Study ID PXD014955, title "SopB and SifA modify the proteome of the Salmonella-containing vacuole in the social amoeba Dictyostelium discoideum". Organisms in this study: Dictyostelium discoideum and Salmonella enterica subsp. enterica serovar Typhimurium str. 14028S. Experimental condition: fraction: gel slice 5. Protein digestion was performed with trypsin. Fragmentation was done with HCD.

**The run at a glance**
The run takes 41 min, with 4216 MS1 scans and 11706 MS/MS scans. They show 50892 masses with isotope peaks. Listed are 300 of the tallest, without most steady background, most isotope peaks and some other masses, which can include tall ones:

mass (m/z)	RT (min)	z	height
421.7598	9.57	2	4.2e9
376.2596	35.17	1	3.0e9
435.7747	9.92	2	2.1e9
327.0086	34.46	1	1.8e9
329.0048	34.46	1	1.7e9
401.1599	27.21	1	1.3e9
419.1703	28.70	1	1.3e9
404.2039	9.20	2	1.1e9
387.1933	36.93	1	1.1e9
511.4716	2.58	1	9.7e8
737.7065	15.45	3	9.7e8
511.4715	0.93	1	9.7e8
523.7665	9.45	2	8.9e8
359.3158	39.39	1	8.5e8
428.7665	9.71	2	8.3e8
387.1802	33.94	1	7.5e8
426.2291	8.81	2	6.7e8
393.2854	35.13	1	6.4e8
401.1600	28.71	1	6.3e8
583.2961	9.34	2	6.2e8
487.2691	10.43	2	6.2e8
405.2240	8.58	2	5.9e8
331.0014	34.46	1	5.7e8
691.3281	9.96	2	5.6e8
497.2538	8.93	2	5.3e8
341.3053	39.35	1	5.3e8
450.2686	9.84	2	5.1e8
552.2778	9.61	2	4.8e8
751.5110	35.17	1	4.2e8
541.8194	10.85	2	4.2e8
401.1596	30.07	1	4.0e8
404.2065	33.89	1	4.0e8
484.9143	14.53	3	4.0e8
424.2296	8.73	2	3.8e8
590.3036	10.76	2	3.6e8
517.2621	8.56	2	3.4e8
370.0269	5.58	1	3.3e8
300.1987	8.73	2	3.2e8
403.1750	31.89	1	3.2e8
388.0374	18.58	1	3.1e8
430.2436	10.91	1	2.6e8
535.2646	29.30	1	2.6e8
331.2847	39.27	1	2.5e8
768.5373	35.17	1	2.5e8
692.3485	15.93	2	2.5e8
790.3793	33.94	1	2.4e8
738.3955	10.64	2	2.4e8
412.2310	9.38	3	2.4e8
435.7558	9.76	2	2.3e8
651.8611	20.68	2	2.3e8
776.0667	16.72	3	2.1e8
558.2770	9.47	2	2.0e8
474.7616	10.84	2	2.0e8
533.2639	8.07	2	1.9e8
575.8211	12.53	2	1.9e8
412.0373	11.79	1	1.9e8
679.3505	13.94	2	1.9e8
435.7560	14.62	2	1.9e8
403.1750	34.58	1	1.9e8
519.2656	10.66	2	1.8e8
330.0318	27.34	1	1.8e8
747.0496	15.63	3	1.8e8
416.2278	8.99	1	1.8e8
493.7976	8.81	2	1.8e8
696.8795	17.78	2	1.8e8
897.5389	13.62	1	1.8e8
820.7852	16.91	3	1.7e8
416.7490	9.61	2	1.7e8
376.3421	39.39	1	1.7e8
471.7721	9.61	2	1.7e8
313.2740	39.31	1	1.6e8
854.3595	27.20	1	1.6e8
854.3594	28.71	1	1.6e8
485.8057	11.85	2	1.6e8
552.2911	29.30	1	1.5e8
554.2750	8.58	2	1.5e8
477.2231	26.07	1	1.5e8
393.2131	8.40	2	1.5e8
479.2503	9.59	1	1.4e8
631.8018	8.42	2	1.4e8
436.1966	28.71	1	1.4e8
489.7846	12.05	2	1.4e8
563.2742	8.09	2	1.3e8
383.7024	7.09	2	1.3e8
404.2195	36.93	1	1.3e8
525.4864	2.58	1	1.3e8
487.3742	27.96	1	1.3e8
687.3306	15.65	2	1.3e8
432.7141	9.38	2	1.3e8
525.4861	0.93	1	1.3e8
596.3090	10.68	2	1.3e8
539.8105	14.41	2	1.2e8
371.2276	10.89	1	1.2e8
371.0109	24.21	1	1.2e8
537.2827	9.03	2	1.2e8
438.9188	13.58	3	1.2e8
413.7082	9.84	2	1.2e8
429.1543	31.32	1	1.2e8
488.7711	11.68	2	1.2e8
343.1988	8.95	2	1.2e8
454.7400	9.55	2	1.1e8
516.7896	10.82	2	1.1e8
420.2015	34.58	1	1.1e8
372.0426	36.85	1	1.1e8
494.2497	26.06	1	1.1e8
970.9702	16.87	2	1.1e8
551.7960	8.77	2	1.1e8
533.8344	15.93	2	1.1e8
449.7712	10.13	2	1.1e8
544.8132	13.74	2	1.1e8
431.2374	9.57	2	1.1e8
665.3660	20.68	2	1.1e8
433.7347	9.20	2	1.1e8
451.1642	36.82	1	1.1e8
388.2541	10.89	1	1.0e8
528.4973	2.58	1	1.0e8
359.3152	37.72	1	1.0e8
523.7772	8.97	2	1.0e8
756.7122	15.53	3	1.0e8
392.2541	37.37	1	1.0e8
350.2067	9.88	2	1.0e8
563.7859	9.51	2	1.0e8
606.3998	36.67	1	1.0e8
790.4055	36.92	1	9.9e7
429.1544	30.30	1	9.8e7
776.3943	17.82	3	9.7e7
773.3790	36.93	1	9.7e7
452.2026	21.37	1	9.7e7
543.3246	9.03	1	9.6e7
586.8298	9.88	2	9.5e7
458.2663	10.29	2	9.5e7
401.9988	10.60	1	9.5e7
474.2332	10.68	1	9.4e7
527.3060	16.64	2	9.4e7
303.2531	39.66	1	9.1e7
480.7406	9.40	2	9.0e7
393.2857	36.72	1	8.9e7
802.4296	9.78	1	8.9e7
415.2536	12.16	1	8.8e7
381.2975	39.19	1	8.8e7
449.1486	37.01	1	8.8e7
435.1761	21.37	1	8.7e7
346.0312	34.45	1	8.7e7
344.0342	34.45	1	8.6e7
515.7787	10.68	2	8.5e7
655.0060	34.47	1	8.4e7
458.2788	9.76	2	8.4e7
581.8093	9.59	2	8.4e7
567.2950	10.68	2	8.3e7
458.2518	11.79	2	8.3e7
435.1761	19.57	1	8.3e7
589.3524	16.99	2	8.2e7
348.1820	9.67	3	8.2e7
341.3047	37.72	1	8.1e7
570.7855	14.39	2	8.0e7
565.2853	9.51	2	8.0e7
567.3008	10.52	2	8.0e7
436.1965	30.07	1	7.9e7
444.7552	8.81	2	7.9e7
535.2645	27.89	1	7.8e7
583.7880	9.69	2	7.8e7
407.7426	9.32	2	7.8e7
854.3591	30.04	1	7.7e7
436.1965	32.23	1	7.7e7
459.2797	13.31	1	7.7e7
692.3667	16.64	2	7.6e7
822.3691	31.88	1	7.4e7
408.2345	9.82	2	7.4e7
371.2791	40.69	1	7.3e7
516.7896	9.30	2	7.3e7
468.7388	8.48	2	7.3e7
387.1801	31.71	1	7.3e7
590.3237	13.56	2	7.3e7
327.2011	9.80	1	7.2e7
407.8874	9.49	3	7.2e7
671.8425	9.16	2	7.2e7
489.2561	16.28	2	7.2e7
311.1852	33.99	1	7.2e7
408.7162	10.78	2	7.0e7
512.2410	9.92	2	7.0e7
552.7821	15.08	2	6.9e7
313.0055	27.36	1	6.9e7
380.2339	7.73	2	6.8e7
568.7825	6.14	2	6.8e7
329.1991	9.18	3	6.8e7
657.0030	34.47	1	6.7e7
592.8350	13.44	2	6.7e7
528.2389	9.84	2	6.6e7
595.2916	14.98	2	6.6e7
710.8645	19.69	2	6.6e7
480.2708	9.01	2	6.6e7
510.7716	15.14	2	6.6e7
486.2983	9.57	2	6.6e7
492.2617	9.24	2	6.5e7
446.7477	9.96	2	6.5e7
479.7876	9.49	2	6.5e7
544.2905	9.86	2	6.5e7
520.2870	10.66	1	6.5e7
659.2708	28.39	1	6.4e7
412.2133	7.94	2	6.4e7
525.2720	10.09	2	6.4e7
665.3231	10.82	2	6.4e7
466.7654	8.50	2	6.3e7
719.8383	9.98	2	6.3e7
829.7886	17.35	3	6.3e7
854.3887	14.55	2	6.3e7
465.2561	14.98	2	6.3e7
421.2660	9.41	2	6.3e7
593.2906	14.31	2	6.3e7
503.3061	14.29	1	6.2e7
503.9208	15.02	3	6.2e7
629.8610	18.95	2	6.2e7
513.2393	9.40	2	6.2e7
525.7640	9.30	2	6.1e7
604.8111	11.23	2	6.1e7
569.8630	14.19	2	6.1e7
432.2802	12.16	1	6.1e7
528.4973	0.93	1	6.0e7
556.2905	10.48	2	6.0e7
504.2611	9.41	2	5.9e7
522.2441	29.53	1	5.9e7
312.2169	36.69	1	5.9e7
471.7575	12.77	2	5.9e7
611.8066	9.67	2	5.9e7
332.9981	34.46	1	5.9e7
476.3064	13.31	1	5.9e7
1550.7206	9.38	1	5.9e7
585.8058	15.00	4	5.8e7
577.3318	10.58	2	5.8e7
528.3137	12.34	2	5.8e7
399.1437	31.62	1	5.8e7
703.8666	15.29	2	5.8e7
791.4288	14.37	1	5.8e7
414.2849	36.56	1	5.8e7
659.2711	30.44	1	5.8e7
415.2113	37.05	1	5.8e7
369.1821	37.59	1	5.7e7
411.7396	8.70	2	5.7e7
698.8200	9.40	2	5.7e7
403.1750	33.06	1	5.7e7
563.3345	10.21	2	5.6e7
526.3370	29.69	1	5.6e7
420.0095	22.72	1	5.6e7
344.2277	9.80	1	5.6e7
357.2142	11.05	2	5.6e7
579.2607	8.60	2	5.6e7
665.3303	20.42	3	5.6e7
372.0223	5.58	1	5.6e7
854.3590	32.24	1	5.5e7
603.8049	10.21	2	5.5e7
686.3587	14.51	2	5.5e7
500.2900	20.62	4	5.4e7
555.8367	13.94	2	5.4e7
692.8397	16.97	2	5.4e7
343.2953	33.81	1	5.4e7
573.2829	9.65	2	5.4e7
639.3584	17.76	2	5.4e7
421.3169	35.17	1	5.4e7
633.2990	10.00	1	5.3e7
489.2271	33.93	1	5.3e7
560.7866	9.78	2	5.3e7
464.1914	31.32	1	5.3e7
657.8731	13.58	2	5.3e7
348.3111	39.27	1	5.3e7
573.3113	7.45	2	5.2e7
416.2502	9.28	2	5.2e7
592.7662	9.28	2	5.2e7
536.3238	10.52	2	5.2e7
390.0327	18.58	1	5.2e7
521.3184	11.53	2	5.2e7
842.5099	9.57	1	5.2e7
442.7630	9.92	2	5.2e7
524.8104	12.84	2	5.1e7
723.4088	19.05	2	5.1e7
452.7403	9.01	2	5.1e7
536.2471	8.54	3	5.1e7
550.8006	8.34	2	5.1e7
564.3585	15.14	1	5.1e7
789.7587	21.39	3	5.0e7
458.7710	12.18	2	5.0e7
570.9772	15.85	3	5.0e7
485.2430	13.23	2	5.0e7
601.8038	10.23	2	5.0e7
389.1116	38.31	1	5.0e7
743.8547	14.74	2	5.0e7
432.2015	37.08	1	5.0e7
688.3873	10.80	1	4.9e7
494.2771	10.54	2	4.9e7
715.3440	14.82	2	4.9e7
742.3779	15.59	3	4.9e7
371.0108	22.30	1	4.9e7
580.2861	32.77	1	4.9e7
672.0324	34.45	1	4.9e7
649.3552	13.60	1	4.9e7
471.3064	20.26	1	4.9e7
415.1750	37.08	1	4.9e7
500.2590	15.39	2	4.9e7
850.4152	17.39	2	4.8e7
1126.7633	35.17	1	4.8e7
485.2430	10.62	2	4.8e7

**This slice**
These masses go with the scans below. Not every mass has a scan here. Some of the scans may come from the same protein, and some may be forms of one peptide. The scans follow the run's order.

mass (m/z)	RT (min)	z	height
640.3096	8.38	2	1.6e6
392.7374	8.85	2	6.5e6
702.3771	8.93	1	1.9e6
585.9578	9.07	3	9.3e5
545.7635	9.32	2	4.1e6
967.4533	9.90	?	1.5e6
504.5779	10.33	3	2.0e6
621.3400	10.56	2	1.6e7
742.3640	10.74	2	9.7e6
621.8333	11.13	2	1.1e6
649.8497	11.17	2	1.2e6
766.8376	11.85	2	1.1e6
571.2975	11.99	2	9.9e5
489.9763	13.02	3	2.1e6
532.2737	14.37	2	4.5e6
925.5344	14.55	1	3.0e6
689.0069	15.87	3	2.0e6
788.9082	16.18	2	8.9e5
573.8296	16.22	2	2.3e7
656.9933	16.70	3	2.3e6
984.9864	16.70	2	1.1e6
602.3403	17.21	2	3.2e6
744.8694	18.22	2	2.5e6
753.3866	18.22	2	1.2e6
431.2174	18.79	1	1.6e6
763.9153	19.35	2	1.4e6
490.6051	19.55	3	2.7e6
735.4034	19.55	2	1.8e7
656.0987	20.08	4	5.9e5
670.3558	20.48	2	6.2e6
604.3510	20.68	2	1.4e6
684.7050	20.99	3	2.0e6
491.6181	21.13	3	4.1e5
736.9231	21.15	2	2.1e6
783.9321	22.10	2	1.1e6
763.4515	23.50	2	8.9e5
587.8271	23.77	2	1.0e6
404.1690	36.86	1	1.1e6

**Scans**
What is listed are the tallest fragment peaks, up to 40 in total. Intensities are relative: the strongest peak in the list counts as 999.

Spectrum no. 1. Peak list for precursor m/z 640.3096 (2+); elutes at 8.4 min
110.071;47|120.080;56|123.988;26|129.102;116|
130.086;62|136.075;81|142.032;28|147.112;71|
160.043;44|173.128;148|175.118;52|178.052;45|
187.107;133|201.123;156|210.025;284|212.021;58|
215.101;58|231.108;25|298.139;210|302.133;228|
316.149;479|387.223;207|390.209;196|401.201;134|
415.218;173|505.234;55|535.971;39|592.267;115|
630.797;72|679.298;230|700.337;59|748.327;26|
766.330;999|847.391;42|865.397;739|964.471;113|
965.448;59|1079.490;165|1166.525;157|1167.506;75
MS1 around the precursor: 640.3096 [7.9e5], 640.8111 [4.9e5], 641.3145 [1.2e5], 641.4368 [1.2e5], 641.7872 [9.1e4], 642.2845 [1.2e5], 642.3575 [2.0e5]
Ion assignments: 766.330 y8, 865.397 y9, 316.149 b3, 679.298 y7, 302.133 int SDV, 298.139 b3-H2O, 387.223 a4, 390.209 y4, 415.218 b4, 1079.490 y11, 1166.525 y12, 201.123 b2, 173.128 a2, 401.201 int SDVV, 187.107 int VS, 592.267 y6, 964.471 y10, 215.101 int DV, 505.234 y5, 175.118 y1, 847.391 y9-H2O, 748.327 y8-H2O
Candidates: {"ISDVVSSSDASGR": "99%"}
Protein: WD40 repeat-containing protein (DDB_G0293070, Q54CB5)

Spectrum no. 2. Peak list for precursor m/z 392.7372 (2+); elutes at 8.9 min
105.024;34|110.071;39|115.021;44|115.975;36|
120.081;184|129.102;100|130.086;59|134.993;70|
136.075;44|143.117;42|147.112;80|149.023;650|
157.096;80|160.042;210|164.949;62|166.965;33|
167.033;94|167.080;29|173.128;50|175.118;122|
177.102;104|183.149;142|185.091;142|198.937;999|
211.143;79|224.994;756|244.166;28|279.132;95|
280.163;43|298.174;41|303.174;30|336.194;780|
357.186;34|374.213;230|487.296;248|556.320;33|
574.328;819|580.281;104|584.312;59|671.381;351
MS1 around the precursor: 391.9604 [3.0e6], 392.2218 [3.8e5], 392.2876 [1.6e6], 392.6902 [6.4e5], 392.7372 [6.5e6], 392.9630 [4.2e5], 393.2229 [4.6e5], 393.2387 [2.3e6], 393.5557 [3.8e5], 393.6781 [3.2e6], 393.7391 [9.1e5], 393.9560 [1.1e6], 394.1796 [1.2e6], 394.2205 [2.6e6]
Ion assignments: 574.328 y5, 336.194 y6^2, 671.381 y6, 487.296 y4, 374.213 y3, 183.149 a2, 185.091 int PS, 175.118 y1, 157.096 int PS-CO, 211.143 b2, 280.163 b3-H2O, 298.174 b3, 357.186 y3-NH3, 556.320 y5-H2O, 303.174 y2, 167.080 int PS-H2O
Candidates: {"LPSIAQR": "95%"}
Protein: NADP-dependent glyceraldehyde-3-phosphate dehydrogenase (DDB_G0270028, Q55CJ9)

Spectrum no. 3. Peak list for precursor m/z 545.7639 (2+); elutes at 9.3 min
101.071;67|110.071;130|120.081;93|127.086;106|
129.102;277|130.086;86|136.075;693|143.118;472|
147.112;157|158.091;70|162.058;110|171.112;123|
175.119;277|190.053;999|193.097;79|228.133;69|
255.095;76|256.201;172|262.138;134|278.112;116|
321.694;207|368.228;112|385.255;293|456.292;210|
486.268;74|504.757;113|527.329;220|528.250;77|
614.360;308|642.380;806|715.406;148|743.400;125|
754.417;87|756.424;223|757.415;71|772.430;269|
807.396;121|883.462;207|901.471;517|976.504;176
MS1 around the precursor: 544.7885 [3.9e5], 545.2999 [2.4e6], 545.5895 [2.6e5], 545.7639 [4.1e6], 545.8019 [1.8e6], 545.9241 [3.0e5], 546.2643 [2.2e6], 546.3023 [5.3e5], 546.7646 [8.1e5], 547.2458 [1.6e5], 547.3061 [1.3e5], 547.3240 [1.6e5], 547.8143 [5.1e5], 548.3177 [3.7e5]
Ion assignments: 190.053 b1, 901.471 y9, 614.360 y6, 385.255 y3, 175.119 y1, 772.430 y8, 527.329 y5, 456.292 y4, 883.462 y9-H2O, 715.406 y7, 368.228 y3-NH3, 162.058 a1, 754.417 y8-H2O, 255.095 b2-CH4SO, 158.091 y1-NH3
Candidates: {"(ac)-M(ox)EGTSAAPIR": "99%"}
Protein: Hyccin (DDB_G0282939, Q54RT4)

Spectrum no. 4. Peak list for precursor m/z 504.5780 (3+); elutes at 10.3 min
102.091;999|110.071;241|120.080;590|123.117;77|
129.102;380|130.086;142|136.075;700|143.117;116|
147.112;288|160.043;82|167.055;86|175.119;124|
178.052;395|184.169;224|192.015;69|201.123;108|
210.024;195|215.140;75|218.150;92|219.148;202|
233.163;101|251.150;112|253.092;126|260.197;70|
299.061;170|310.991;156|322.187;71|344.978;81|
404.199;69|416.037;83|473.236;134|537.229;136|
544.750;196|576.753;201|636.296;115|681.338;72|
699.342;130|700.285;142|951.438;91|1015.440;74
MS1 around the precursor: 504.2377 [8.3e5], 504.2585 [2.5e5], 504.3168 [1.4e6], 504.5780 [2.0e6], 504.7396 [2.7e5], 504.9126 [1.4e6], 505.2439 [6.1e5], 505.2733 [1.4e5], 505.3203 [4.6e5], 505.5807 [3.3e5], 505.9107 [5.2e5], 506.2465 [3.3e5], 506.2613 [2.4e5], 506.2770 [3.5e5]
Ion assignments: 136.075 immonium Y, 120.080 immonium F, 129.102 y1-H2O, 147.112 y1, 110.071 immonium H, 219.148 a2, 576.753 y9^2, 544.750 y9-CH4SO^2, 700.285 y5, 130.086 y1-NH3, 537.229 y4, 473.236 y4-CH4SO, 699.342 b6, 636.296 y5-CH4SO, 951.438 y8-CH4SO, 1015.440 y8, 681.338 b6-H2O
Candidates: {"VFIHDSLYDQM(ox)K": "99%"}
Protein: NADP-dependent glyceraldehyde-3-phosphate dehydrogenase (DDB_G0270028, Q55CJ9)

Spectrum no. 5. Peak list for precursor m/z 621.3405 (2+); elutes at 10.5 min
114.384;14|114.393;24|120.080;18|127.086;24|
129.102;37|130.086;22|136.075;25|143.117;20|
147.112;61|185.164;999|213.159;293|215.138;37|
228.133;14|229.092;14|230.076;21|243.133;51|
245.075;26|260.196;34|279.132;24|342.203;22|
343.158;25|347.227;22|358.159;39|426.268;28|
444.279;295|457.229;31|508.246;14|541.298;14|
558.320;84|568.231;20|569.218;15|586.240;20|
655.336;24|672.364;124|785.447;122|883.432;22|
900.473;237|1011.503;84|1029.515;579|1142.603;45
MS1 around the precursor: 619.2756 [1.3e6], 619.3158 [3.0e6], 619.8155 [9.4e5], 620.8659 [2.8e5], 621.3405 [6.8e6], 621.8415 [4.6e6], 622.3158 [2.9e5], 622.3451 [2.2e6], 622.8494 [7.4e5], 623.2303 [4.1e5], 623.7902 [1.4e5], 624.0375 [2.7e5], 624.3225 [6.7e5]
Ion assignments: 185.164 a2, 1029.515 y9, 444.279 y4, 213.159 b2, 900.473 y8, 672.364 y6, 785.447 y7, 1011.503 y9-H2O, 558.320 y5, 147.112 y1, 243.133 int IE, 1142.603 y10, 358.159 int IED, 215.138 int IE-CO, 129.102 y1-H2O, 260.196 y2, 457.229 b4, 426.268 y4-H2O, 245.075 int ED, 343.158 int DLN, 655.336 y6-NH3, 342.203 b3, 347.227 y3, 130.086 y1-NH3, 541.298 y5-NH3, 228.133 int LN, 229.092 int NN
Candidates: {"VIEDLNNPSLK": "99%"}
Protein: ATP synthase F(1) complex catalytic subunit beta, mitochondrial (atp5f1b, Q55CS9)

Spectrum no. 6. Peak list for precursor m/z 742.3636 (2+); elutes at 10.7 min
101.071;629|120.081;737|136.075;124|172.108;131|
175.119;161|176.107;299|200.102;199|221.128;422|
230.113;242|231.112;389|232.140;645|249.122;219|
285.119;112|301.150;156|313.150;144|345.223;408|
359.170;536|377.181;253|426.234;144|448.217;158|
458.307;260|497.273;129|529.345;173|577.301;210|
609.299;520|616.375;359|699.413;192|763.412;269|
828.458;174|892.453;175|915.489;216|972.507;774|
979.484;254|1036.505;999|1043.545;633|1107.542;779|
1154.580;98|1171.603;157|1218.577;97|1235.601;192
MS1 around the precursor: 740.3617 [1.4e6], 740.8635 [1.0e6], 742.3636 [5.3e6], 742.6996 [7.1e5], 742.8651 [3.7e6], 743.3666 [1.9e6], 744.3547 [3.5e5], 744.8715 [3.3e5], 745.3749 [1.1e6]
Ion assignments: 1036.505 y10, 1107.542 y11, 972.507 y10-CH4SO, 120.081 immonium F, 232.140 y2, 1043.545 y11-CH4SO, 101.071 immonium Q, 359.170 b3-H2O, 609.299 y12-H2O^2, 221.128 a2, 345.223 y3, 231.112 b2-H2O, 616.375 y6, 763.412 y7, 458.307 y4, 979.484 y9, 377.181 b3, 230.113 int TQ, 249.122 b2, 915.489 y9-CH4SO, 200.102 int QA, 1235.601 y12, 699.413 y7-CH4SO, 892.453 y8, 828.458 y8-CH4SO, 529.345 y5, 175.119 y1, 448.217 b4, 1171.603 y12-CH4SO, 301.150 int TQA, 172.108 int QA-CO, 1218.577 y12-NH3
Candidates: {"FTQAGSEM(ox)SALLGR": "99%"}
Protein: ATP synthase F(1) complex catalytic subunit beta, mitochondrial (atp5f1b, Q55CS9)

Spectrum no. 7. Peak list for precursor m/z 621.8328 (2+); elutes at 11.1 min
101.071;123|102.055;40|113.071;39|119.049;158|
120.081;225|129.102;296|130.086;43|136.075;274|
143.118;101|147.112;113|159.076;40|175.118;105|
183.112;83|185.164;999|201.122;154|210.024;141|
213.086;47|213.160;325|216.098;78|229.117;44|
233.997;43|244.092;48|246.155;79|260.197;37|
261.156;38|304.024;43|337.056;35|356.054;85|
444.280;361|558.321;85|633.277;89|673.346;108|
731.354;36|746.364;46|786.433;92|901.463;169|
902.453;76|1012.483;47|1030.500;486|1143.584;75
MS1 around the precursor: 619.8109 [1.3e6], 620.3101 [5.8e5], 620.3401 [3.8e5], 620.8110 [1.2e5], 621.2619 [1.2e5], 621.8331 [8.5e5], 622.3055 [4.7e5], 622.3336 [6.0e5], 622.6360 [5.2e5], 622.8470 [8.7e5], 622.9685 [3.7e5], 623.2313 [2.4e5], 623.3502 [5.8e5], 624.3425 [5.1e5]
Against scan 5, this peptide measures about 0.98 Da heavier. The peaks in common include that scan's b2, y1, y2, y4 and y5. Shifted by that mass: scan 5's y6 to 673.346, y7 to 786.433, y8 to 901.463, y9 to 1030.500, y10 to 1143.584.
Ion assignments: 185.164 a2, 1030.500 y9, 444.280 y4, 213.160 b2, 129.102 y1-H2O, 901.463 y8, 201.122 int SL, 147.112 y1, 673.346 y6, 786.433 y7, 558.321 y5, 183.112 int SL-H2O, 1143.584 y10, 1012.483 y9-H2O, 229.117 int DL, 130.086 y1-NH3, 102.055 immonium E, 260.197 y2
Candidates: {"VIEDLN(deam)NPSLK": "90%", "VIEDLNN(deam)PSLK": "5%"}
The peaks do not settle the modification site.
Protein: ATP synthase F(1) complex catalytic subunit beta, mitochondrial (atp5f1b, Q55CS9)

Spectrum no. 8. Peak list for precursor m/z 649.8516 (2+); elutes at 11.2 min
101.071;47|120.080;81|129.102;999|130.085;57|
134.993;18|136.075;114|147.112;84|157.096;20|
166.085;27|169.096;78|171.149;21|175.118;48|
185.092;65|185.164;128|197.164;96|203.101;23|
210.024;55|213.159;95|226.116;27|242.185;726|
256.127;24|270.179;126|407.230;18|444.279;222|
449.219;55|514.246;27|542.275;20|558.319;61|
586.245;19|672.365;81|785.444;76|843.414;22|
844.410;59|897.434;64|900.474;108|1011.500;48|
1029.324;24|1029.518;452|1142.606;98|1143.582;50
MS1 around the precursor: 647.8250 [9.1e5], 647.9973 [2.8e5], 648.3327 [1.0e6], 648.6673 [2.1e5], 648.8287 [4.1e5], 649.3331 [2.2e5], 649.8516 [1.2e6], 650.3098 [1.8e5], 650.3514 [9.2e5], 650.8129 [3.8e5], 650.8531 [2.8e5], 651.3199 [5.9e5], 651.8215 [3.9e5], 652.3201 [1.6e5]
Compared with scan 5, this peptide measures about 57.02 Da heavier. Recurring here: that scan's y1, y4, y5, y6, y7, y8, y9 and y10. Moved by the same mass: scan 5's b2 to 270.179, b4 to 514.246.
Ion assignments: 129.102 a1, 242.185 a2, 1029.518 y9, 444.279 y4, 270.179 b2, 900.474 y8, 1142.606 y10, 147.112 y1, 672.365 y6, 785.444 y7, 185.092 int PS, 558.319 y5, 130.085 y1-NH3, 1011.500 y9-H2O, 514.246 b4, 157.096 b1
Candidates: {"(cam)-VIEDLNNPSLK": "80%"}
Protein: ATP synthase F(1) complex catalytic subunit beta, mitochondrial (atp5f1b, Q55CS9), if the peptide is right

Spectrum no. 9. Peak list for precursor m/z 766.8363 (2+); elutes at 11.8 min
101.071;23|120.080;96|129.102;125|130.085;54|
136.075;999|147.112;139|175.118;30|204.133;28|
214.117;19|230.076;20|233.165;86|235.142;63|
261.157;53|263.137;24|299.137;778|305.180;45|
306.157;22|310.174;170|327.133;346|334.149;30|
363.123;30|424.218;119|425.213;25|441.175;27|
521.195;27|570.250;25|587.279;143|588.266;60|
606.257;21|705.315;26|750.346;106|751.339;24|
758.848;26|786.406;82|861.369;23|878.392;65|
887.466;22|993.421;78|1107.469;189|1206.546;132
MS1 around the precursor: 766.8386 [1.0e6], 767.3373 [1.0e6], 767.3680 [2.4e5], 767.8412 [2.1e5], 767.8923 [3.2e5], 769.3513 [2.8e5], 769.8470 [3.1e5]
Ion assignments: 136.075 immonium Y, 299.137 a2, 327.133 b2, 1107.469 y8, 310.174 y2, 587.279 y4, 147.112 y1, 1206.546 y9, 129.102 y1-H2O, 424.218 y3, 750.346 y5, 993.421 y7, 878.392 y6, 235.142 int YV-CO, 130.085 y1-NH3, 521.195 int NDQY, 441.175 int YYN, 570.250 y4-NH3, 263.137 int YV, 101.071 immonium Q, 861.369 y6-NH3, 230.076 int ND, 214.117 int VN
Candidates: {"YYVNDQYYNYK": "99%"}
Protein: Peptidase S28 family protein (DDB_G0290139, Q54GI7)

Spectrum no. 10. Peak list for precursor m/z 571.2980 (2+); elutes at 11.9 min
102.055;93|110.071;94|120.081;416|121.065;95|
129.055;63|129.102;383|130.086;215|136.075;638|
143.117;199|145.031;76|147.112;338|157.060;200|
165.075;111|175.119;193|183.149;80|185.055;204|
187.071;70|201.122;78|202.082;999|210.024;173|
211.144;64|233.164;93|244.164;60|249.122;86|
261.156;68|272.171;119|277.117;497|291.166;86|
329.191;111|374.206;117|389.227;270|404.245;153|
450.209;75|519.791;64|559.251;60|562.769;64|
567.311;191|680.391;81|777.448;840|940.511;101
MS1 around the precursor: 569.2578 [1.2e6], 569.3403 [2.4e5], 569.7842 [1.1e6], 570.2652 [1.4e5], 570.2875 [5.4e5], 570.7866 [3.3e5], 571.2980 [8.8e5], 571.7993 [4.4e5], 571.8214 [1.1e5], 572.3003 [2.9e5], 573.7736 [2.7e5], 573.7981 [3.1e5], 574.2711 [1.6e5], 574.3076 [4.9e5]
Ion assignments: 202.082 b2, 777.448 y7, 136.075 immonium Y, 129.102 y1-H2O, 147.112 y1, 389.227 y7^2, 130.086 y1-NH3, 185.055 b2-NH3, 567.311 y5, 404.245 y4, 374.206 int YPL, 940.511 y8, 291.166 y3, 680.391 y6, 183.149 int PL-CO, 211.144 int PL
Candidates: {"SNYPLYLGSK": "99%"}
Protein: NADP-dependent glyceraldehyde-3-phosphate dehydrogenase (DDB_G0270028, Q55CJ9)

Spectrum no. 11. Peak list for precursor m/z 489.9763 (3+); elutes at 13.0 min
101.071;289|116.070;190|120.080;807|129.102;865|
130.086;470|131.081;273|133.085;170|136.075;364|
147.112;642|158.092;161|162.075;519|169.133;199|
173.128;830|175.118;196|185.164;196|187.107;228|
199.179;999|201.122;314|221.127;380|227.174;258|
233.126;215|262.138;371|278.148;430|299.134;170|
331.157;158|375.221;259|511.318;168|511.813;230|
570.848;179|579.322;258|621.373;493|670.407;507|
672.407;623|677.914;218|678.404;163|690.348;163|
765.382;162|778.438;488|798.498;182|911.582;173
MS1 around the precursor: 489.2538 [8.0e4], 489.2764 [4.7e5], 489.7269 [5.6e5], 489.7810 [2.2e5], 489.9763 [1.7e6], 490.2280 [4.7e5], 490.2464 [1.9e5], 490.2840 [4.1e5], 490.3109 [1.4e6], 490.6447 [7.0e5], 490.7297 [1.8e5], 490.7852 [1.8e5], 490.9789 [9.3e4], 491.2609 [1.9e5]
Ion assignments: 199.179 a2, 129.102 y1-H2O, 147.112 y1, 670.407 b6, 621.373 y11^2, 130.086 y1-NH3, 262.138 y2, 101.071 immonium Q, 375.221 y3, 227.174 b2, 511.813 y9-NH3^2, 677.914 y12^2, 798.498 b7, 570.848 y10^2, 911.582 y8, 511.318 y9-H2O^2, 331.157 int TTQ
Candidates: {"LLTTQLKPVVLDK": "99%"}
Protein: Hyccin (DDB_G0282939, Q54RT4)

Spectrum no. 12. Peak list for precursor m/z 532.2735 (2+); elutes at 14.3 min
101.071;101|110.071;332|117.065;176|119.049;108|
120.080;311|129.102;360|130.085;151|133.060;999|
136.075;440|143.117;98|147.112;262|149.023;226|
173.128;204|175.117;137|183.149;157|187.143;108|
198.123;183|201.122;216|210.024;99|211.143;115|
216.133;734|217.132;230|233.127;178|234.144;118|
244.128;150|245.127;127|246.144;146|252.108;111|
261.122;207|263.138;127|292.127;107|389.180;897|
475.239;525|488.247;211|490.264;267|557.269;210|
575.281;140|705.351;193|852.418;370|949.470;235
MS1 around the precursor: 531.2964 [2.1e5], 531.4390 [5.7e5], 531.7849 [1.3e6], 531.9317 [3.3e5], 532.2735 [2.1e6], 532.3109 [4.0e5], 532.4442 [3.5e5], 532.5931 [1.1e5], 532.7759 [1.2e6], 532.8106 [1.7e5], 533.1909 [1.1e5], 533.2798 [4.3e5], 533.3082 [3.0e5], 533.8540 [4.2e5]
Ion assignments: none made
Candidates: no reliable match

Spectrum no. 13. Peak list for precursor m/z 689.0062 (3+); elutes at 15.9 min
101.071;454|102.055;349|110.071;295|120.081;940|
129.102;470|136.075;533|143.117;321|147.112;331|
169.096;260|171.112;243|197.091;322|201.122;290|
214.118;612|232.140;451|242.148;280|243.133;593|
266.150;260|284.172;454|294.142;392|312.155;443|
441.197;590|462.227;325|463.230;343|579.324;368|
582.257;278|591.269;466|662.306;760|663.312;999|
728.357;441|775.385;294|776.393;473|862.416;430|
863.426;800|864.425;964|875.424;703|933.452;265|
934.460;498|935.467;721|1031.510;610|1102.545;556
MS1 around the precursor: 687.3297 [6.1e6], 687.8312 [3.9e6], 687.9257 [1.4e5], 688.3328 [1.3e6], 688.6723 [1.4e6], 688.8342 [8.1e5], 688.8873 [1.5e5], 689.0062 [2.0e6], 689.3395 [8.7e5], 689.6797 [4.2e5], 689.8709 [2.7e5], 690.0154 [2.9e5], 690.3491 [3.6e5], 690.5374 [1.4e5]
Ion assignments: 120.081 immonium F, 875.424 y7, 214.118 b2, 1031.510 y9, 1102.545 y10, 129.102 y1-H2O, 284.172 y2, 101.071 immonium Q, 728.357 y6, 102.055 immonium E, 147.112 y1, 197.091 b2-NH3, 110.071 immonium H
Candidates: {"VNSSEFGLQAGVFTDDIHK at M+1": "90%"}
Protein: NADP-dependent glyceraldehyde-3-phosphate dehydrogenase (DDB_G0270028, Q55CJ9)

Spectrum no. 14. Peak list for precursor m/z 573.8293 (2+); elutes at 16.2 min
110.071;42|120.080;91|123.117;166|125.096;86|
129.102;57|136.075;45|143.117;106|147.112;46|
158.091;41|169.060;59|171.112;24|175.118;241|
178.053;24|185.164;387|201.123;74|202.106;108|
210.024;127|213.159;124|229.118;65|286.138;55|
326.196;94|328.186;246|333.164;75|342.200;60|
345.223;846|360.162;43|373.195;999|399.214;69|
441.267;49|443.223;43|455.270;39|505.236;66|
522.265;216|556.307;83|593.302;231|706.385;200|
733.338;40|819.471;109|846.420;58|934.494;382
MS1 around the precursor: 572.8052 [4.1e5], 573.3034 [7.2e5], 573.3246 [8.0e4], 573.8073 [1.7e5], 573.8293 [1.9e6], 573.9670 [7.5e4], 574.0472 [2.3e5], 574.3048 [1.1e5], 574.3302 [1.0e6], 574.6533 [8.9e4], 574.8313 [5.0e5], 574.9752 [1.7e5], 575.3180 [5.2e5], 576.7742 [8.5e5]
Ion assignments: 185.164 a2, 934.494 y8, 328.186 b3, 175.118 y1, 593.302 y5, 522.265 y4, 706.385 y6, 213.159 b2, 819.471 y7, 505.236 y4-NH3, 342.200 int IDL, 441.267 b4, 136.075 immonium Y, 158.091 y1-NH3
Candidates: {"VIDLLAPYSR": "99%"}
Protein: ATP synthase F(1) complex catalytic subunit beta, mitochondrial (atp5f1b, Q55CS9)

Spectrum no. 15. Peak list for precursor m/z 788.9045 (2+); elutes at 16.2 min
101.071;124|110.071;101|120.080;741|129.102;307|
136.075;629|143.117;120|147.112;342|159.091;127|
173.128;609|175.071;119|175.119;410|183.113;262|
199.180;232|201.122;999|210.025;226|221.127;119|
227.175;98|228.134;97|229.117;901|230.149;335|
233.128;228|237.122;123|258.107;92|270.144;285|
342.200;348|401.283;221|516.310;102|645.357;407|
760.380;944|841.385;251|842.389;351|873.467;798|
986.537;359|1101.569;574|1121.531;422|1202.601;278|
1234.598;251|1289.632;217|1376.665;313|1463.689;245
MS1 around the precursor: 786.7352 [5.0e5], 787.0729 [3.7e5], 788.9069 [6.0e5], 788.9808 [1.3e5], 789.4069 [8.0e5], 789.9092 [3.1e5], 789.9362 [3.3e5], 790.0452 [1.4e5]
Ion assignments: 201.122 b2, 760.380 y6, 229.117 int DL, 873.467 y7, 173.128 a2, 1101.569 y9, 175.119 y1, 645.357 y5, 986.537 y8, 342.200 int DLI, 1376.665 y12, 270.144 b3-H2O, 1202.601 y10, 183.113 b2-H2O, 1463.689 y13, 199.180 int LI-CO, 401.283 y3, 1289.632 b12, 175.071 int SS, 516.310 y4, 227.175 int LI
Candidates: {"ISSSTDLIDEDIIR": "99%"}
Protein: Histone H2B.v2 (H2Bv2, Q7KWR7)

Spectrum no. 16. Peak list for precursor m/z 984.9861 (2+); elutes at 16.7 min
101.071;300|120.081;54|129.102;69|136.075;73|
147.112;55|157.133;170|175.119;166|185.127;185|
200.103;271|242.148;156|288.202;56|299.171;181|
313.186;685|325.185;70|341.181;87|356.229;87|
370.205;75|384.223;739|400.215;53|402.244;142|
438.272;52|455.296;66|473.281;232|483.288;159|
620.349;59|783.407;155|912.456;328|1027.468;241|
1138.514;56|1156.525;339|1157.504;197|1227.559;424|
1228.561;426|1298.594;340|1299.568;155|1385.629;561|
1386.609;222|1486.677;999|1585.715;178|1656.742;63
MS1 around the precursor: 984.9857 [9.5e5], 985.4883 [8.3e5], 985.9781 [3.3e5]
Ion assignments: 1486.677 y14, 384.223 b4, 313.186 b3, 1385.629 y13, 1228.561 y11 13C, 1227.559 y11, 1298.594 y12, 1156.525 y10, 912.456 y8, 101.071 immonium Q, 200.103 int QA, 473.281 y5, 185.127 b2, 299.171 int QAV, 157.133 a2, 175.119 y1, 483.288 b5, 242.148 int LQ, 783.407 y7, 402.244 y4, 356.229 a4, 136.075 immonium Y, 455.296 a5, 620.349 y6, 288.202 y2, 1138.514 y10-H2O, 120.081 immonium F, 400.215 int QAVT
Candidates: {"ALQAVTSAAEDEYFAGGIR": "99%"}
Protein: Peptidase S28 family protein (DDB_G0290139, Q54GI7)

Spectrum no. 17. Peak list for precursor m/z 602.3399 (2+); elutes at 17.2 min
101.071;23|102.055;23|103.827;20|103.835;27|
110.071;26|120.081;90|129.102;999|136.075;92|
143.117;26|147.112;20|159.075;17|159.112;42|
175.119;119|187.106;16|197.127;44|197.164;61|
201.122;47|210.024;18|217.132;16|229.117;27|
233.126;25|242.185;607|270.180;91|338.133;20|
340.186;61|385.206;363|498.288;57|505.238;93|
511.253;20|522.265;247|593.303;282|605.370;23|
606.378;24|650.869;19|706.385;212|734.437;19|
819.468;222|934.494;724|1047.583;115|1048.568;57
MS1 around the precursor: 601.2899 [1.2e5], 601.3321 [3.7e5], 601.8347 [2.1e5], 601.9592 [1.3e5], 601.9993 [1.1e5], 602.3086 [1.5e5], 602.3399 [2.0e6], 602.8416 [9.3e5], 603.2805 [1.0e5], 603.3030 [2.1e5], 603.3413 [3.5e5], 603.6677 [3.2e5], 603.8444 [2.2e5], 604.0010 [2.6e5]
Relative to scan 14, the neutral mass is about 57.02 Da heavier. Recurring here: that scan's y1, y4, y5, y6, y7 and y8. Moved by the same mass: scan 14's b2 to 270.180, b3 to 385.206, b4 to 498.288.
Ion assignments: 129.102 a1, 934.494 y8, 242.185 a2, 385.206 b3, 593.303 y5, 522.265 y4, 819.468 y7, 706.385 y6, 175.119 y1, 1047.583 y9, 505.238 y4-NH3, 136.075 immonium Y, 270.180 b2, 498.288 b4, 201.122 int ID-CO, 229.117 int ID
Candidates: {"(cam)-VIDLLAPYSR": "90%"}
Protein: ATP synthase F(1) complex catalytic subunit beta, mitochondrial (atp5f1b, Q55CS9)

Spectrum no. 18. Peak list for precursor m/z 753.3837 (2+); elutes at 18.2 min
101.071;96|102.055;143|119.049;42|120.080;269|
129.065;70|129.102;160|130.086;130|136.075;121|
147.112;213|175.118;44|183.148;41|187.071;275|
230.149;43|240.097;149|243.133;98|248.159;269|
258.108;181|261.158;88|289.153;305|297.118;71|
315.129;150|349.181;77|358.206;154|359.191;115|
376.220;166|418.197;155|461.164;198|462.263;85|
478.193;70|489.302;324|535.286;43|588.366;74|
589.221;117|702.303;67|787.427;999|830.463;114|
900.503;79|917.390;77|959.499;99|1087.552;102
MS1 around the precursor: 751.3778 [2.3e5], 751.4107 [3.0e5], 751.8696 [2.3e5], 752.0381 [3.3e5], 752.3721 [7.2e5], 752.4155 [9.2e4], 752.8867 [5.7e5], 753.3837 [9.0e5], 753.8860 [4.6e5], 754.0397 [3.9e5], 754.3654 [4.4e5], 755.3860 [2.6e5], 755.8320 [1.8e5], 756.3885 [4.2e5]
Ion assignments: 787.427 y7, 461.164 b4-NH3, 315.129 int GEQ, 102.055 immonium E, 136.075 immonium Y, 589.221 b5-NH3, 101.071 a1, 462.263 y4, 900.503 y8, 349.181 y3, 297.118 int GEQ-H2O, 478.193 b4, 702.303 b6-NH3, 175.118 y1
Candidates: {"QYGEQIPLDISSR": "99%"}
Protein: NADP-dependent glyceraldehyde-3-phosphate dehydrogenase (DDB_G0270028, Q55CJ9)

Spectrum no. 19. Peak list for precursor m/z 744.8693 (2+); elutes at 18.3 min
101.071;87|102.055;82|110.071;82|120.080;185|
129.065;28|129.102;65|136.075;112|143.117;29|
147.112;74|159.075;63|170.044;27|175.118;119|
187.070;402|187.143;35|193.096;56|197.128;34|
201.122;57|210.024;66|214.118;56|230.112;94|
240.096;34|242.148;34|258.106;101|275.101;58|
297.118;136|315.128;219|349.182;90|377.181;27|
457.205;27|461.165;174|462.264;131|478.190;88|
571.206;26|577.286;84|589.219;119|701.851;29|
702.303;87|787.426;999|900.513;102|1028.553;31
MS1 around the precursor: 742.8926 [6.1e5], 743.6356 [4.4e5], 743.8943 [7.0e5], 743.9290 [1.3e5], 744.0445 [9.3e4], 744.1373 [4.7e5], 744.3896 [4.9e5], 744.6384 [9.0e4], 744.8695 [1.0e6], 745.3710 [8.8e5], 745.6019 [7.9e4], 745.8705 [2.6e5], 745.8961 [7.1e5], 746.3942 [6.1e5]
Compared with scan 18, this peptide measures about 17.03 Da lighter. Shared peaks include that scan's y1, y3, y4, y7 and y8. Moved by the same mass: scan 18's b4 to 461.165.
Ion assignments: 787.426 y7, 187.070 int GE, 315.128 int GEQ, 461.165 b4, 297.118 int GEQ-H2O, 462.264 y4, 175.118 y1, 589.219 b5, 136.075 immonium Y, 900.513 y8, 258.106 int EQ, 230.112 int EQ-CO, 349.182 y3, 478.190 int YGEQ, 101.071 immonium Q, 702.303 b6, 577.286 y5, 102.055 immonium E, 159.075 int GE-CO, 275.101 b2, 201.122 int IS, 240.096 int EQ-H2O, 242.148 int QI, 1028.553 y9, 571.206 b5-H2O
Candidates: {"(pyro)-QYGEQIPLDISSR": "99%"}
Protein: NADP-dependent glyceraldehyde-3-phosphate dehydrogenase (DDB_G0270028, Q55CJ9)

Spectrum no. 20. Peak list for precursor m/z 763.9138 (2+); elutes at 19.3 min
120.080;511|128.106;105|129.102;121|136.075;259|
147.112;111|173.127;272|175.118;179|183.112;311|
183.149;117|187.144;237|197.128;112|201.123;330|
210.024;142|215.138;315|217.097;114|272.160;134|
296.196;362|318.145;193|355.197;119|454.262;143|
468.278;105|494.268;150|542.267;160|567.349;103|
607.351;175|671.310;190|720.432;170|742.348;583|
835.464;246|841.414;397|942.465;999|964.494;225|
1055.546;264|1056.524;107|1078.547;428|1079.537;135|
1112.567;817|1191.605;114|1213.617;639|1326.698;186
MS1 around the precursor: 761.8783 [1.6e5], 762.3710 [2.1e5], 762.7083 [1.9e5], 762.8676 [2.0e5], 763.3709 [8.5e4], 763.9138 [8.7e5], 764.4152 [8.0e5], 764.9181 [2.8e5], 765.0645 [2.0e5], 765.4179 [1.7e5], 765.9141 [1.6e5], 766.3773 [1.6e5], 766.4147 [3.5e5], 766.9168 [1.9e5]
Ion assignments: 942.465 y7, 1112.567 y9, 1213.617 y10, 742.348 y5, 120.080 immonium F, 841.414 y6, 296.196 b3-H2O, 201.123 b2, 215.138 int TL, 183.112 b2-H2O, 173.127 a2, 1055.546 y8, 136.075 immonium Y, 187.144 int TL-CO, 671.310 y4, 1326.698 y11, 175.118 y1, 454.262 b5-H2O, 272.160 int LTG, 197.128 int TL-H2O, 567.349 b6-H2O
Candidates: {"VTLTGLTVAE(cam)YFR": "35%"}
Protein: ATP synthase F(1) complex catalytic subunit beta, mitochondrial (atp5f1b, Q55CS9), if the peptide is right

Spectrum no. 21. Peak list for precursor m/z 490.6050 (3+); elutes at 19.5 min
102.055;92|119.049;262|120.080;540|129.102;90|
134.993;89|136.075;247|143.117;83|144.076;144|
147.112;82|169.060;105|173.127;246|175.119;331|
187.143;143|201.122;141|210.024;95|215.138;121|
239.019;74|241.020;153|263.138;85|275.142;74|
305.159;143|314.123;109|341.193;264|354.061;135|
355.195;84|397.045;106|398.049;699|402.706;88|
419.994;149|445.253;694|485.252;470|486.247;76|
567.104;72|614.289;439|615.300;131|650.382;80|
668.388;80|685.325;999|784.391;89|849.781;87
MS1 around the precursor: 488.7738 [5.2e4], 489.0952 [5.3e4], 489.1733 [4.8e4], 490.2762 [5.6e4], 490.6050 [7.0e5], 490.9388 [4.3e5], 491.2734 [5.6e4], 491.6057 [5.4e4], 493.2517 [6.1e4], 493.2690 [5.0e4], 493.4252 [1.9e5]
Ion assignments: 685.325 y5, 120.080 immonium F, 485.252 y3, 614.289 y4, 175.119 y1, 136.075 immonium Y, 173.127 a2, 305.159 y2-NH3, 187.143 int TL-CO, 201.122 b2, 215.138 int TL, 102.055 immonium E, 784.391 y6, 668.388 b7-H2O
Candidates: {"VTLTGLTVAEYFR": "99%"}
Protein: ATP synthase F(1) complex catalytic subunit beta, mitochondrial (atp5f1b, Q55CS9)

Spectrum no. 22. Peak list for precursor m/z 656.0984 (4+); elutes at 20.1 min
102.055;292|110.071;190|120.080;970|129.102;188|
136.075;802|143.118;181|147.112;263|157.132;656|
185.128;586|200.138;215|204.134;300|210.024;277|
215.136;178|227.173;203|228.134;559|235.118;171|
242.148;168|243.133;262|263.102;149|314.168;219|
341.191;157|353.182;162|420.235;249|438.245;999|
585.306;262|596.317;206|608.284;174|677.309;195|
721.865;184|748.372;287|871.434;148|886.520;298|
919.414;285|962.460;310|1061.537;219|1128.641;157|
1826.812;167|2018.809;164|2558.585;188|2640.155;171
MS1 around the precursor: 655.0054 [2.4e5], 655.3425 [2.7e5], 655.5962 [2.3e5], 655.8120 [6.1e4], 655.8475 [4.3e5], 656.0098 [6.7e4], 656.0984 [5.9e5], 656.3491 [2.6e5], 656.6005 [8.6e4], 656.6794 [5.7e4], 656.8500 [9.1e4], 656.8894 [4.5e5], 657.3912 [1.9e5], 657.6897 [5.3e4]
Ion assignments: 438.245 y4, 120.080 immonium F, 136.075 immonium Y, 228.134 b2, 962.460 y8, 204.134 y2, 102.055 immonium E, 748.372 y6, 147.112 y1, 585.306 y5, 420.235 y4-H2O, 1061.537 y9, 314.168 int VVD, 200.138 a2, 110.071 immonium H, 129.102 y1-H2O, 721.865 b14-NH3^2, 235.118 int PH, 242.148 int IGA, 341.191 y3
Candidates: {"LNENQGVVHQVIGAVVDVYFPHGK at M+2": "90%"}
Protein: ATP synthase F(1) complex catalytic subunit beta, mitochondrial (atp5f1b, Q55CS9)

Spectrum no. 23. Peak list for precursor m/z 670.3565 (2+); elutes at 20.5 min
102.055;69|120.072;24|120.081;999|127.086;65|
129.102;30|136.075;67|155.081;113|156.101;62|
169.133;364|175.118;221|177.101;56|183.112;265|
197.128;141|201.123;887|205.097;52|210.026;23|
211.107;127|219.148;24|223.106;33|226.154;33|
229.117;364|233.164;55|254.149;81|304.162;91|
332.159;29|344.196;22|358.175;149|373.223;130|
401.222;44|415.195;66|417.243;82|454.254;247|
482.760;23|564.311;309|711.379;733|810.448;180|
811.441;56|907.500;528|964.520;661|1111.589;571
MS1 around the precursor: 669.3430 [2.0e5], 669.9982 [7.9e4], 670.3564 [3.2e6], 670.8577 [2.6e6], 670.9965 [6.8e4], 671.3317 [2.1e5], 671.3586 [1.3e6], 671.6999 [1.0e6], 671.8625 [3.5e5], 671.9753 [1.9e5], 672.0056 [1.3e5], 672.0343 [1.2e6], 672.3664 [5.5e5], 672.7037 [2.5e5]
Ion assignments: 120.081 immonium F, 201.123 a2, 711.379 y5, 964.520 y8, 1111.589 y9, 907.500 y7, 169.133 int PV-CO, 229.117 b2, 564.311 y4, 454.254 y7^2, 175.118 y1, 810.448 y6, 358.175 b3-H2O, 197.128 int PV, 211.107 b2-H2O, 155.081 int GP, 304.162 y2, 417.243 y3, 254.149 int GPV, 102.055 a1, 415.195 b4-H2O, 127.086 int GP-CO, 177.101 int FG-CO, 205.097 int FG, 482.760 y8^2, 344.196 int PVF
Candidates: {"EVFGPVFFIER": "99%"}
Protein: NADP-dependent glyceraldehyde-3-phosphate dehydrogenase (DDB_G0270028, Q55CJ9)

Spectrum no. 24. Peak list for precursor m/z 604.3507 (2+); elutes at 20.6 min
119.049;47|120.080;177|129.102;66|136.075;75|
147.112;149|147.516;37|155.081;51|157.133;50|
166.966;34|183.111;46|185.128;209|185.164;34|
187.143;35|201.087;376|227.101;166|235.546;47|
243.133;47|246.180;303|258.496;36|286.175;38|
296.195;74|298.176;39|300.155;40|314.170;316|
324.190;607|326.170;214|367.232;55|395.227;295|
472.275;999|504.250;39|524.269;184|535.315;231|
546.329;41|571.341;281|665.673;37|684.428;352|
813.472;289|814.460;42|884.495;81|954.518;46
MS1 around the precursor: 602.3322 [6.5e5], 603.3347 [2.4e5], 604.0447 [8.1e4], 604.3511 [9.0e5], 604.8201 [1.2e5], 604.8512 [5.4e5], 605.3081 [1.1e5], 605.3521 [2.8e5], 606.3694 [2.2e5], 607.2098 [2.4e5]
Ion assignments: 472.275 y4, 324.190 b3, 201.087 int AE, 684.428 y6, 314.170 int LAE, 246.180 y2, 395.227 b4, 813.472 y7, 571.341 y5, 326.170 int VPE, 185.128 int LA, 524.269 b5, 227.101 int PE, 147.112 y1, 296.195 a3, 129.102 y1-H2O, 367.232 a4, 157.133 int LA-CO, 243.133 int EI, 183.111 a2, 286.175 y5^2
Candidates: {"(pyro)-QVLAEIVPEVK": "99%"}
Protein: Small ribosomal subunit protein RACK1 (gpbB, P46800)

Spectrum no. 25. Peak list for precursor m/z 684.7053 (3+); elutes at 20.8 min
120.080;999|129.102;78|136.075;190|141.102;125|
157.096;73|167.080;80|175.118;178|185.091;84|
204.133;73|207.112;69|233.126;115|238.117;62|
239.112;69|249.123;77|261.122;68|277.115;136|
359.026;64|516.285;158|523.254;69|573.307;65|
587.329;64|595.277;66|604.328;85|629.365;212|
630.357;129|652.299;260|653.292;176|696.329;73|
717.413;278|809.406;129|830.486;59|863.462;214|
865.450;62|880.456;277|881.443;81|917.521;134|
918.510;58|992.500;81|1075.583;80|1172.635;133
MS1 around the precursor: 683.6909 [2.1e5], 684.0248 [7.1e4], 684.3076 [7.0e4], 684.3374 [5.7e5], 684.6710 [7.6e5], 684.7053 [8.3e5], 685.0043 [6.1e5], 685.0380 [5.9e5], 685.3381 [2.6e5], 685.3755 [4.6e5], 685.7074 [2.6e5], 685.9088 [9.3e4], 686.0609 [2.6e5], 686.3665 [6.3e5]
Ion assignments: 120.080 immonium F, 717.413 y6, 880.456 b9, 917.521 y8, 1172.635 y11, 809.406 b8, 141.102 a2, 604.328 y5, 185.091 int PS, 1075.583 y10, 167.080 int PS-H2O, 129.102 y1-H2O, 157.096 int PS-CO, 696.329 b7, 830.486 y7
Candidates: {"APPPFADLAPSASILE(cam)TGIK": "35%"}
Protein: ATP synthase F(1) complex catalytic subunit beta, mitochondrial (atp5f1b, Q55CS9), if the peptide is right

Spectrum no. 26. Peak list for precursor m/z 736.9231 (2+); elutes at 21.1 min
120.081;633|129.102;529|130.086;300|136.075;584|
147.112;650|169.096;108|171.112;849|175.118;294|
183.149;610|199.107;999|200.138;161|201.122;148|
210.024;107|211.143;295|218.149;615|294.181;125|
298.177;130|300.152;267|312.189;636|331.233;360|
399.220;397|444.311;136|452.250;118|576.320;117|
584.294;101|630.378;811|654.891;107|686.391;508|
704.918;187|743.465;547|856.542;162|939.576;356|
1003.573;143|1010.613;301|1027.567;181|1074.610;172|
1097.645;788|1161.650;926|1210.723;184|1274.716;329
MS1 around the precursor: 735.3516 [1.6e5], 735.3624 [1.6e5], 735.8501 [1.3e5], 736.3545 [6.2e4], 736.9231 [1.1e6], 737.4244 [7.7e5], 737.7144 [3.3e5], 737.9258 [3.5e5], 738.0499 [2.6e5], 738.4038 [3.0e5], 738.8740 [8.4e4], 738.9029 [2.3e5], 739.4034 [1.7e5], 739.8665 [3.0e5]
Ion assignments: 199.107 b2, 1161.650 y11, 171.112 a2, 630.378 y6, 1097.645 y11-CH4SO, 147.112 y1, 312.189 b3, 218.149 y2, 183.149 int PI-CO, 743.465 y7, 129.102 y1-H2O, 686.391 y13^2, 399.220 b4, 331.233 y3, 939.576 y9-CH4SO, 1274.716 y12, 1010.613 y10-CH4SO, 130.086 y1-NH3, 211.143 int PI, 300.152 int LGE, 704.918 precursor-CH4SO^2, 1074.610 y10, 856.542 y8, 200.138 y2-H2O, 201.122 y2-NH3, 1003.573 y9, 444.311 y4, 294.181 b3-H2O, 452.250 b5-H2O
Candidates: {"TPISAM(ox)LLGELLAK": "99%"}
Protein: NADP-dependent glyceraldehyde-3-phosphate dehydrogenase (DDB_G0270028, Q55CJ9)

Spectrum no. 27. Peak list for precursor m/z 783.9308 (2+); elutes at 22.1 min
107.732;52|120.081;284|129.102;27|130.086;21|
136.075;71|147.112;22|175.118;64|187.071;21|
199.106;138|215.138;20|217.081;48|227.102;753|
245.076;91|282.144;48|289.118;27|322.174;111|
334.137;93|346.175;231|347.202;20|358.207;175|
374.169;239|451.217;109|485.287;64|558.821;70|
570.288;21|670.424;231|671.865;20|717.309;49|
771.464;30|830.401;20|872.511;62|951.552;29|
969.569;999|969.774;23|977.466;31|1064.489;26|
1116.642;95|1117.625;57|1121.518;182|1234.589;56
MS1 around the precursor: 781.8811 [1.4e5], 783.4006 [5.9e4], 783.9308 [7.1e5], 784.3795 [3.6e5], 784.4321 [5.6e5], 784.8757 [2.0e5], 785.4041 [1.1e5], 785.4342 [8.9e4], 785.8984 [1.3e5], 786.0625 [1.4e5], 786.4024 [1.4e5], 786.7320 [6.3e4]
Ion assignments: 969.569 y9, 227.102 int PE, 120.081 immonium F, 374.169 int PEF, 346.175 int FPT, 670.424 y6, 199.106 int PT, 322.174 b3, 451.217 b4, 1116.642 y10, 558.821 y10^2, 175.118 y1, 485.287 y9^2, 872.511 y8, 977.466 b9-NH3, 771.464 y7, 951.552 y9-H2O, 671.865 y12^2, 347.202 y3
Candidates: {"(pyro)-QIPEFPTTPIIATR": "99%"}
Protein: Transketolase (tkt-1, Q556J0)

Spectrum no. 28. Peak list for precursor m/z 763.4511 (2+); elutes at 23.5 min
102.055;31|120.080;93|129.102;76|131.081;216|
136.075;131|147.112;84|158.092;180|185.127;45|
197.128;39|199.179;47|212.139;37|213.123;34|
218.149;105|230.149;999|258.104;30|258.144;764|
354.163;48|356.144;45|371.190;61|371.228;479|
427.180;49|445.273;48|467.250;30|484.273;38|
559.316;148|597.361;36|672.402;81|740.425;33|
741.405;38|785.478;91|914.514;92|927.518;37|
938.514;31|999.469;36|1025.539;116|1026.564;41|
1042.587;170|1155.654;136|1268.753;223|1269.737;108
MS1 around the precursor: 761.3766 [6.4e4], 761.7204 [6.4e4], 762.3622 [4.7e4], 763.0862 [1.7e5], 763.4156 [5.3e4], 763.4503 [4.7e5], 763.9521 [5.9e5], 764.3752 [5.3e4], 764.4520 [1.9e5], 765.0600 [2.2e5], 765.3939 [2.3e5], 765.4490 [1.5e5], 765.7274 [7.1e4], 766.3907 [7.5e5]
Ion assignments: 230.149 a2, 258.144 b2, 371.228 b3, 1268.753 y11, 131.081 a1, 1042.587 y9, 559.316 y5, 1155.654 y10, 1025.539 y9-NH3, 218.149 y2, 914.514 y8, 785.478 y7, 147.112 y1, 672.402 y6, 129.102 y1-H2O, 371.190 int IQE, 445.273 y4, 185.127 int IA, 741.405 b6, 484.273 int LIQE, 102.055 immonium E, 258.104 int QE
Candidates: {"(cam)-TVLIQELINNIAK": "60%"}
Protein: ATP synthase F(1) complex catalytic subunit beta, mitochondrial (atp5f1b, Q55CS9), if the peptide is right

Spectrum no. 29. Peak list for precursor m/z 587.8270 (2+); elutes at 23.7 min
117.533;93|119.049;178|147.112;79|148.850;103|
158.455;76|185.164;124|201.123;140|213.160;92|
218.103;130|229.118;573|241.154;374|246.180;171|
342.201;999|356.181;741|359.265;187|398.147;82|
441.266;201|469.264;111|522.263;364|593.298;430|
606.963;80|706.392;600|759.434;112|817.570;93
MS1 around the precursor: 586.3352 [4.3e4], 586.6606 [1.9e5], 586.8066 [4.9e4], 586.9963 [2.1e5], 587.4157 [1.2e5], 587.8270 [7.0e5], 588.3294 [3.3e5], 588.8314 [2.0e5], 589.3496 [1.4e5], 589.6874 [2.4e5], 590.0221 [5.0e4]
Relative to scan 14, this peptide measures about 28.00 Da heavier. Shared peaks include scan 14's y4, y5 and y6. Moved by the same mass: that scan's b2 to 241.154, b3 to 356.181, b4 to 469.264.
Ion assignments: 342.201 int IDL, 356.181 b3, 706.392 y6, 229.118 int ID, 593.298 y5, 241.154 b2, 522.263 y4, 441.266 a4, 201.123 int ID-CO, 469.264 b4, 213.160 a2
Candidates: {"(fo)-VIDLLAPYSR": "85%"}
Protein: ATP synthase F(1) complex catalytic subunit beta, mitochondrial (atp5f1b, Q55CS9)

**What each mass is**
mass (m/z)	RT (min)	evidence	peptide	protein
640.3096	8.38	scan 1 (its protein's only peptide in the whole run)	ISDVVSSSDASGR	WD40 repeat-containing protein (Q54CB5) (rests on one peptide)
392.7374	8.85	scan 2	LPSIAQR	NADP-dependent glyceraldehyde-3-phosphate dehydrogenase (Q55CJ9)
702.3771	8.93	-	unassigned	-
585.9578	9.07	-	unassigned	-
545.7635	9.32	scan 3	(ac)-M(ox)EGTSAAPIR	Hyccin (Q54RT4)
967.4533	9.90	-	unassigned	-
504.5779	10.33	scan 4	VFIHDSLYDQM(ox)K	NADP-dependent glyceraldehyde-3-phosphate dehydrogenase (Q55CJ9)
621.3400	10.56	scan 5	VIEDLNNPSLK	atp5f1b
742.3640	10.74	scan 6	FTQAGSEM(ox)SALLGR	atp5f1b
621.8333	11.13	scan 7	VIEDLN(deam)NPSLK (site uncertain)	atp5f1b
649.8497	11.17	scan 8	(cam)-VIEDLNNPSLK (uncertain)	atp5f1b, if the peptide is right
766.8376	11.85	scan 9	YYVNDQYYNYK	Peptidase S28 family protein (Q54GI7)
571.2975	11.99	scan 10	SNYPLYLGSK	NADP-dependent glyceraldehyde-3-phosphate dehydrogenase (Q55CJ9)
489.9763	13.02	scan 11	LLTTQLKPVVLDK	Hyccin (Q54RT4)
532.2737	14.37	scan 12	unassigned	-
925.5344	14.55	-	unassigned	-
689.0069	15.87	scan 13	VNSSEFGLQAGVFTDDIHK at M+1	NADP-dependent glyceraldehyde-3-phosphate dehydrogenase (Q55CJ9)
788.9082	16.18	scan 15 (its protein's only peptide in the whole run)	ISSSTDLIDEDIIR	H2Bv2 (rests on one peptide)
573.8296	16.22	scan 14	VIDLLAPYSR	atp5f1b
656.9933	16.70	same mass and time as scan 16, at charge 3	ALQAVTSAAEDEYFAGGIR	Peptidase S28 family protein (Q54GI7)
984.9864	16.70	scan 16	ALQAVTSAAEDEYFAGGIR	Peptidase S28 family protein (Q54GI7)
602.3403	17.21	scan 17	(cam)-VIDLLAPYSR	atp5f1b
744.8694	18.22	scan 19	(pyro)-QYGEQIPLDISSR	NADP-dependent glyceraldehyde-3-phosphate dehydrogenase (Q55CJ9)
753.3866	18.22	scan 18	QYGEQIPLDISSR	NADP-dependent glyceraldehyde-3-phosphate dehydrogenase (Q55CJ9)
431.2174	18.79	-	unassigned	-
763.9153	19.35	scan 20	VTLTGLTVAE(cam)YFR (only a guess)	atp5f1b, if the peptide is right
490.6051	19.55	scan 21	VTLTGLTVAEYFR	atp5f1b
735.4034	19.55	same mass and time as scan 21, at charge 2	VTLTGLTVAEYFR	atp5f1b
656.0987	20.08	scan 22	LNENQGVVHQVIGAVVDVYFPHGK at M+2	atp5f1b
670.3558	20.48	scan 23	EVFGPVFFIER	NADP-dependent glyceraldehyde-3-phosphate dehydrogenase (Q55CJ9)
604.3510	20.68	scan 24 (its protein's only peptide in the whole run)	(pyro)-QVLAEIVPEVK	gpbB (rests on one peptide)
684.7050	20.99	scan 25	APPPFADLAPSASILE(cam)TGIK (only a guess)	atp5f1b, if the peptide is right
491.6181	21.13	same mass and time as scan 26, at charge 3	TPISAM(ox)LLGELLAK	NADP-dependent glyceraldehyde-3-phosphate dehydrogenase (Q55CJ9)
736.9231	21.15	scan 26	TPISAM(ox)LLGELLAK	NADP-dependent glyceraldehyde-3-phosphate dehydrogenase (Q55CJ9)
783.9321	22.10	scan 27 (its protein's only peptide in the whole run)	(pyro)-QIPEFPTTPIIATR	tkt-1 (rests on one peptide)
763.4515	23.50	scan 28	(cam)-TVLIQELINNIAK (uncertain)	atp5f1b, if the peptide is right
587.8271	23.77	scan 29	(fo)-VIDLLAPYSR	atp5f1b
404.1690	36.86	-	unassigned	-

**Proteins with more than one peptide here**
- Scans 2, 4, 10, 13, 18, 19, 23 and 26: 7 peptides of NADP-dependent glyceraldehyde-3-phosphate dehydrogenase (DDB_G0270028, Q55CJ9). These scans cover residues 13-22, 129-141, 192-205, 279-285, 304-315, 394-404 and 415-433 of its 495 residues.
- Scans 3 and 11: 2 peptides of Hyccin (DDB_G0282939, Q54RT4). These scans cover residues 1-10 and 216-228 of its 467 residues.
- Scans 5, 6, 7, 14, 17, 21, 22 and 29: 5 peptides of ATP synthase F(1) complex catalytic subunit beta, mitochondrial (atp5f1b, Q55CS9). These scans cover residues 76-99, 120-130, 239-248, 332-344 and 361-374 of its 651 residues. Scans 8, 20, 25 and 28 may belong here too.
- Scans 9 and 16: 2 peptides of Peptidase S28 family protein (DDB_G0290139, Q54GI7). These scans cover residues 63-73 and 218-236 of its 476 residues.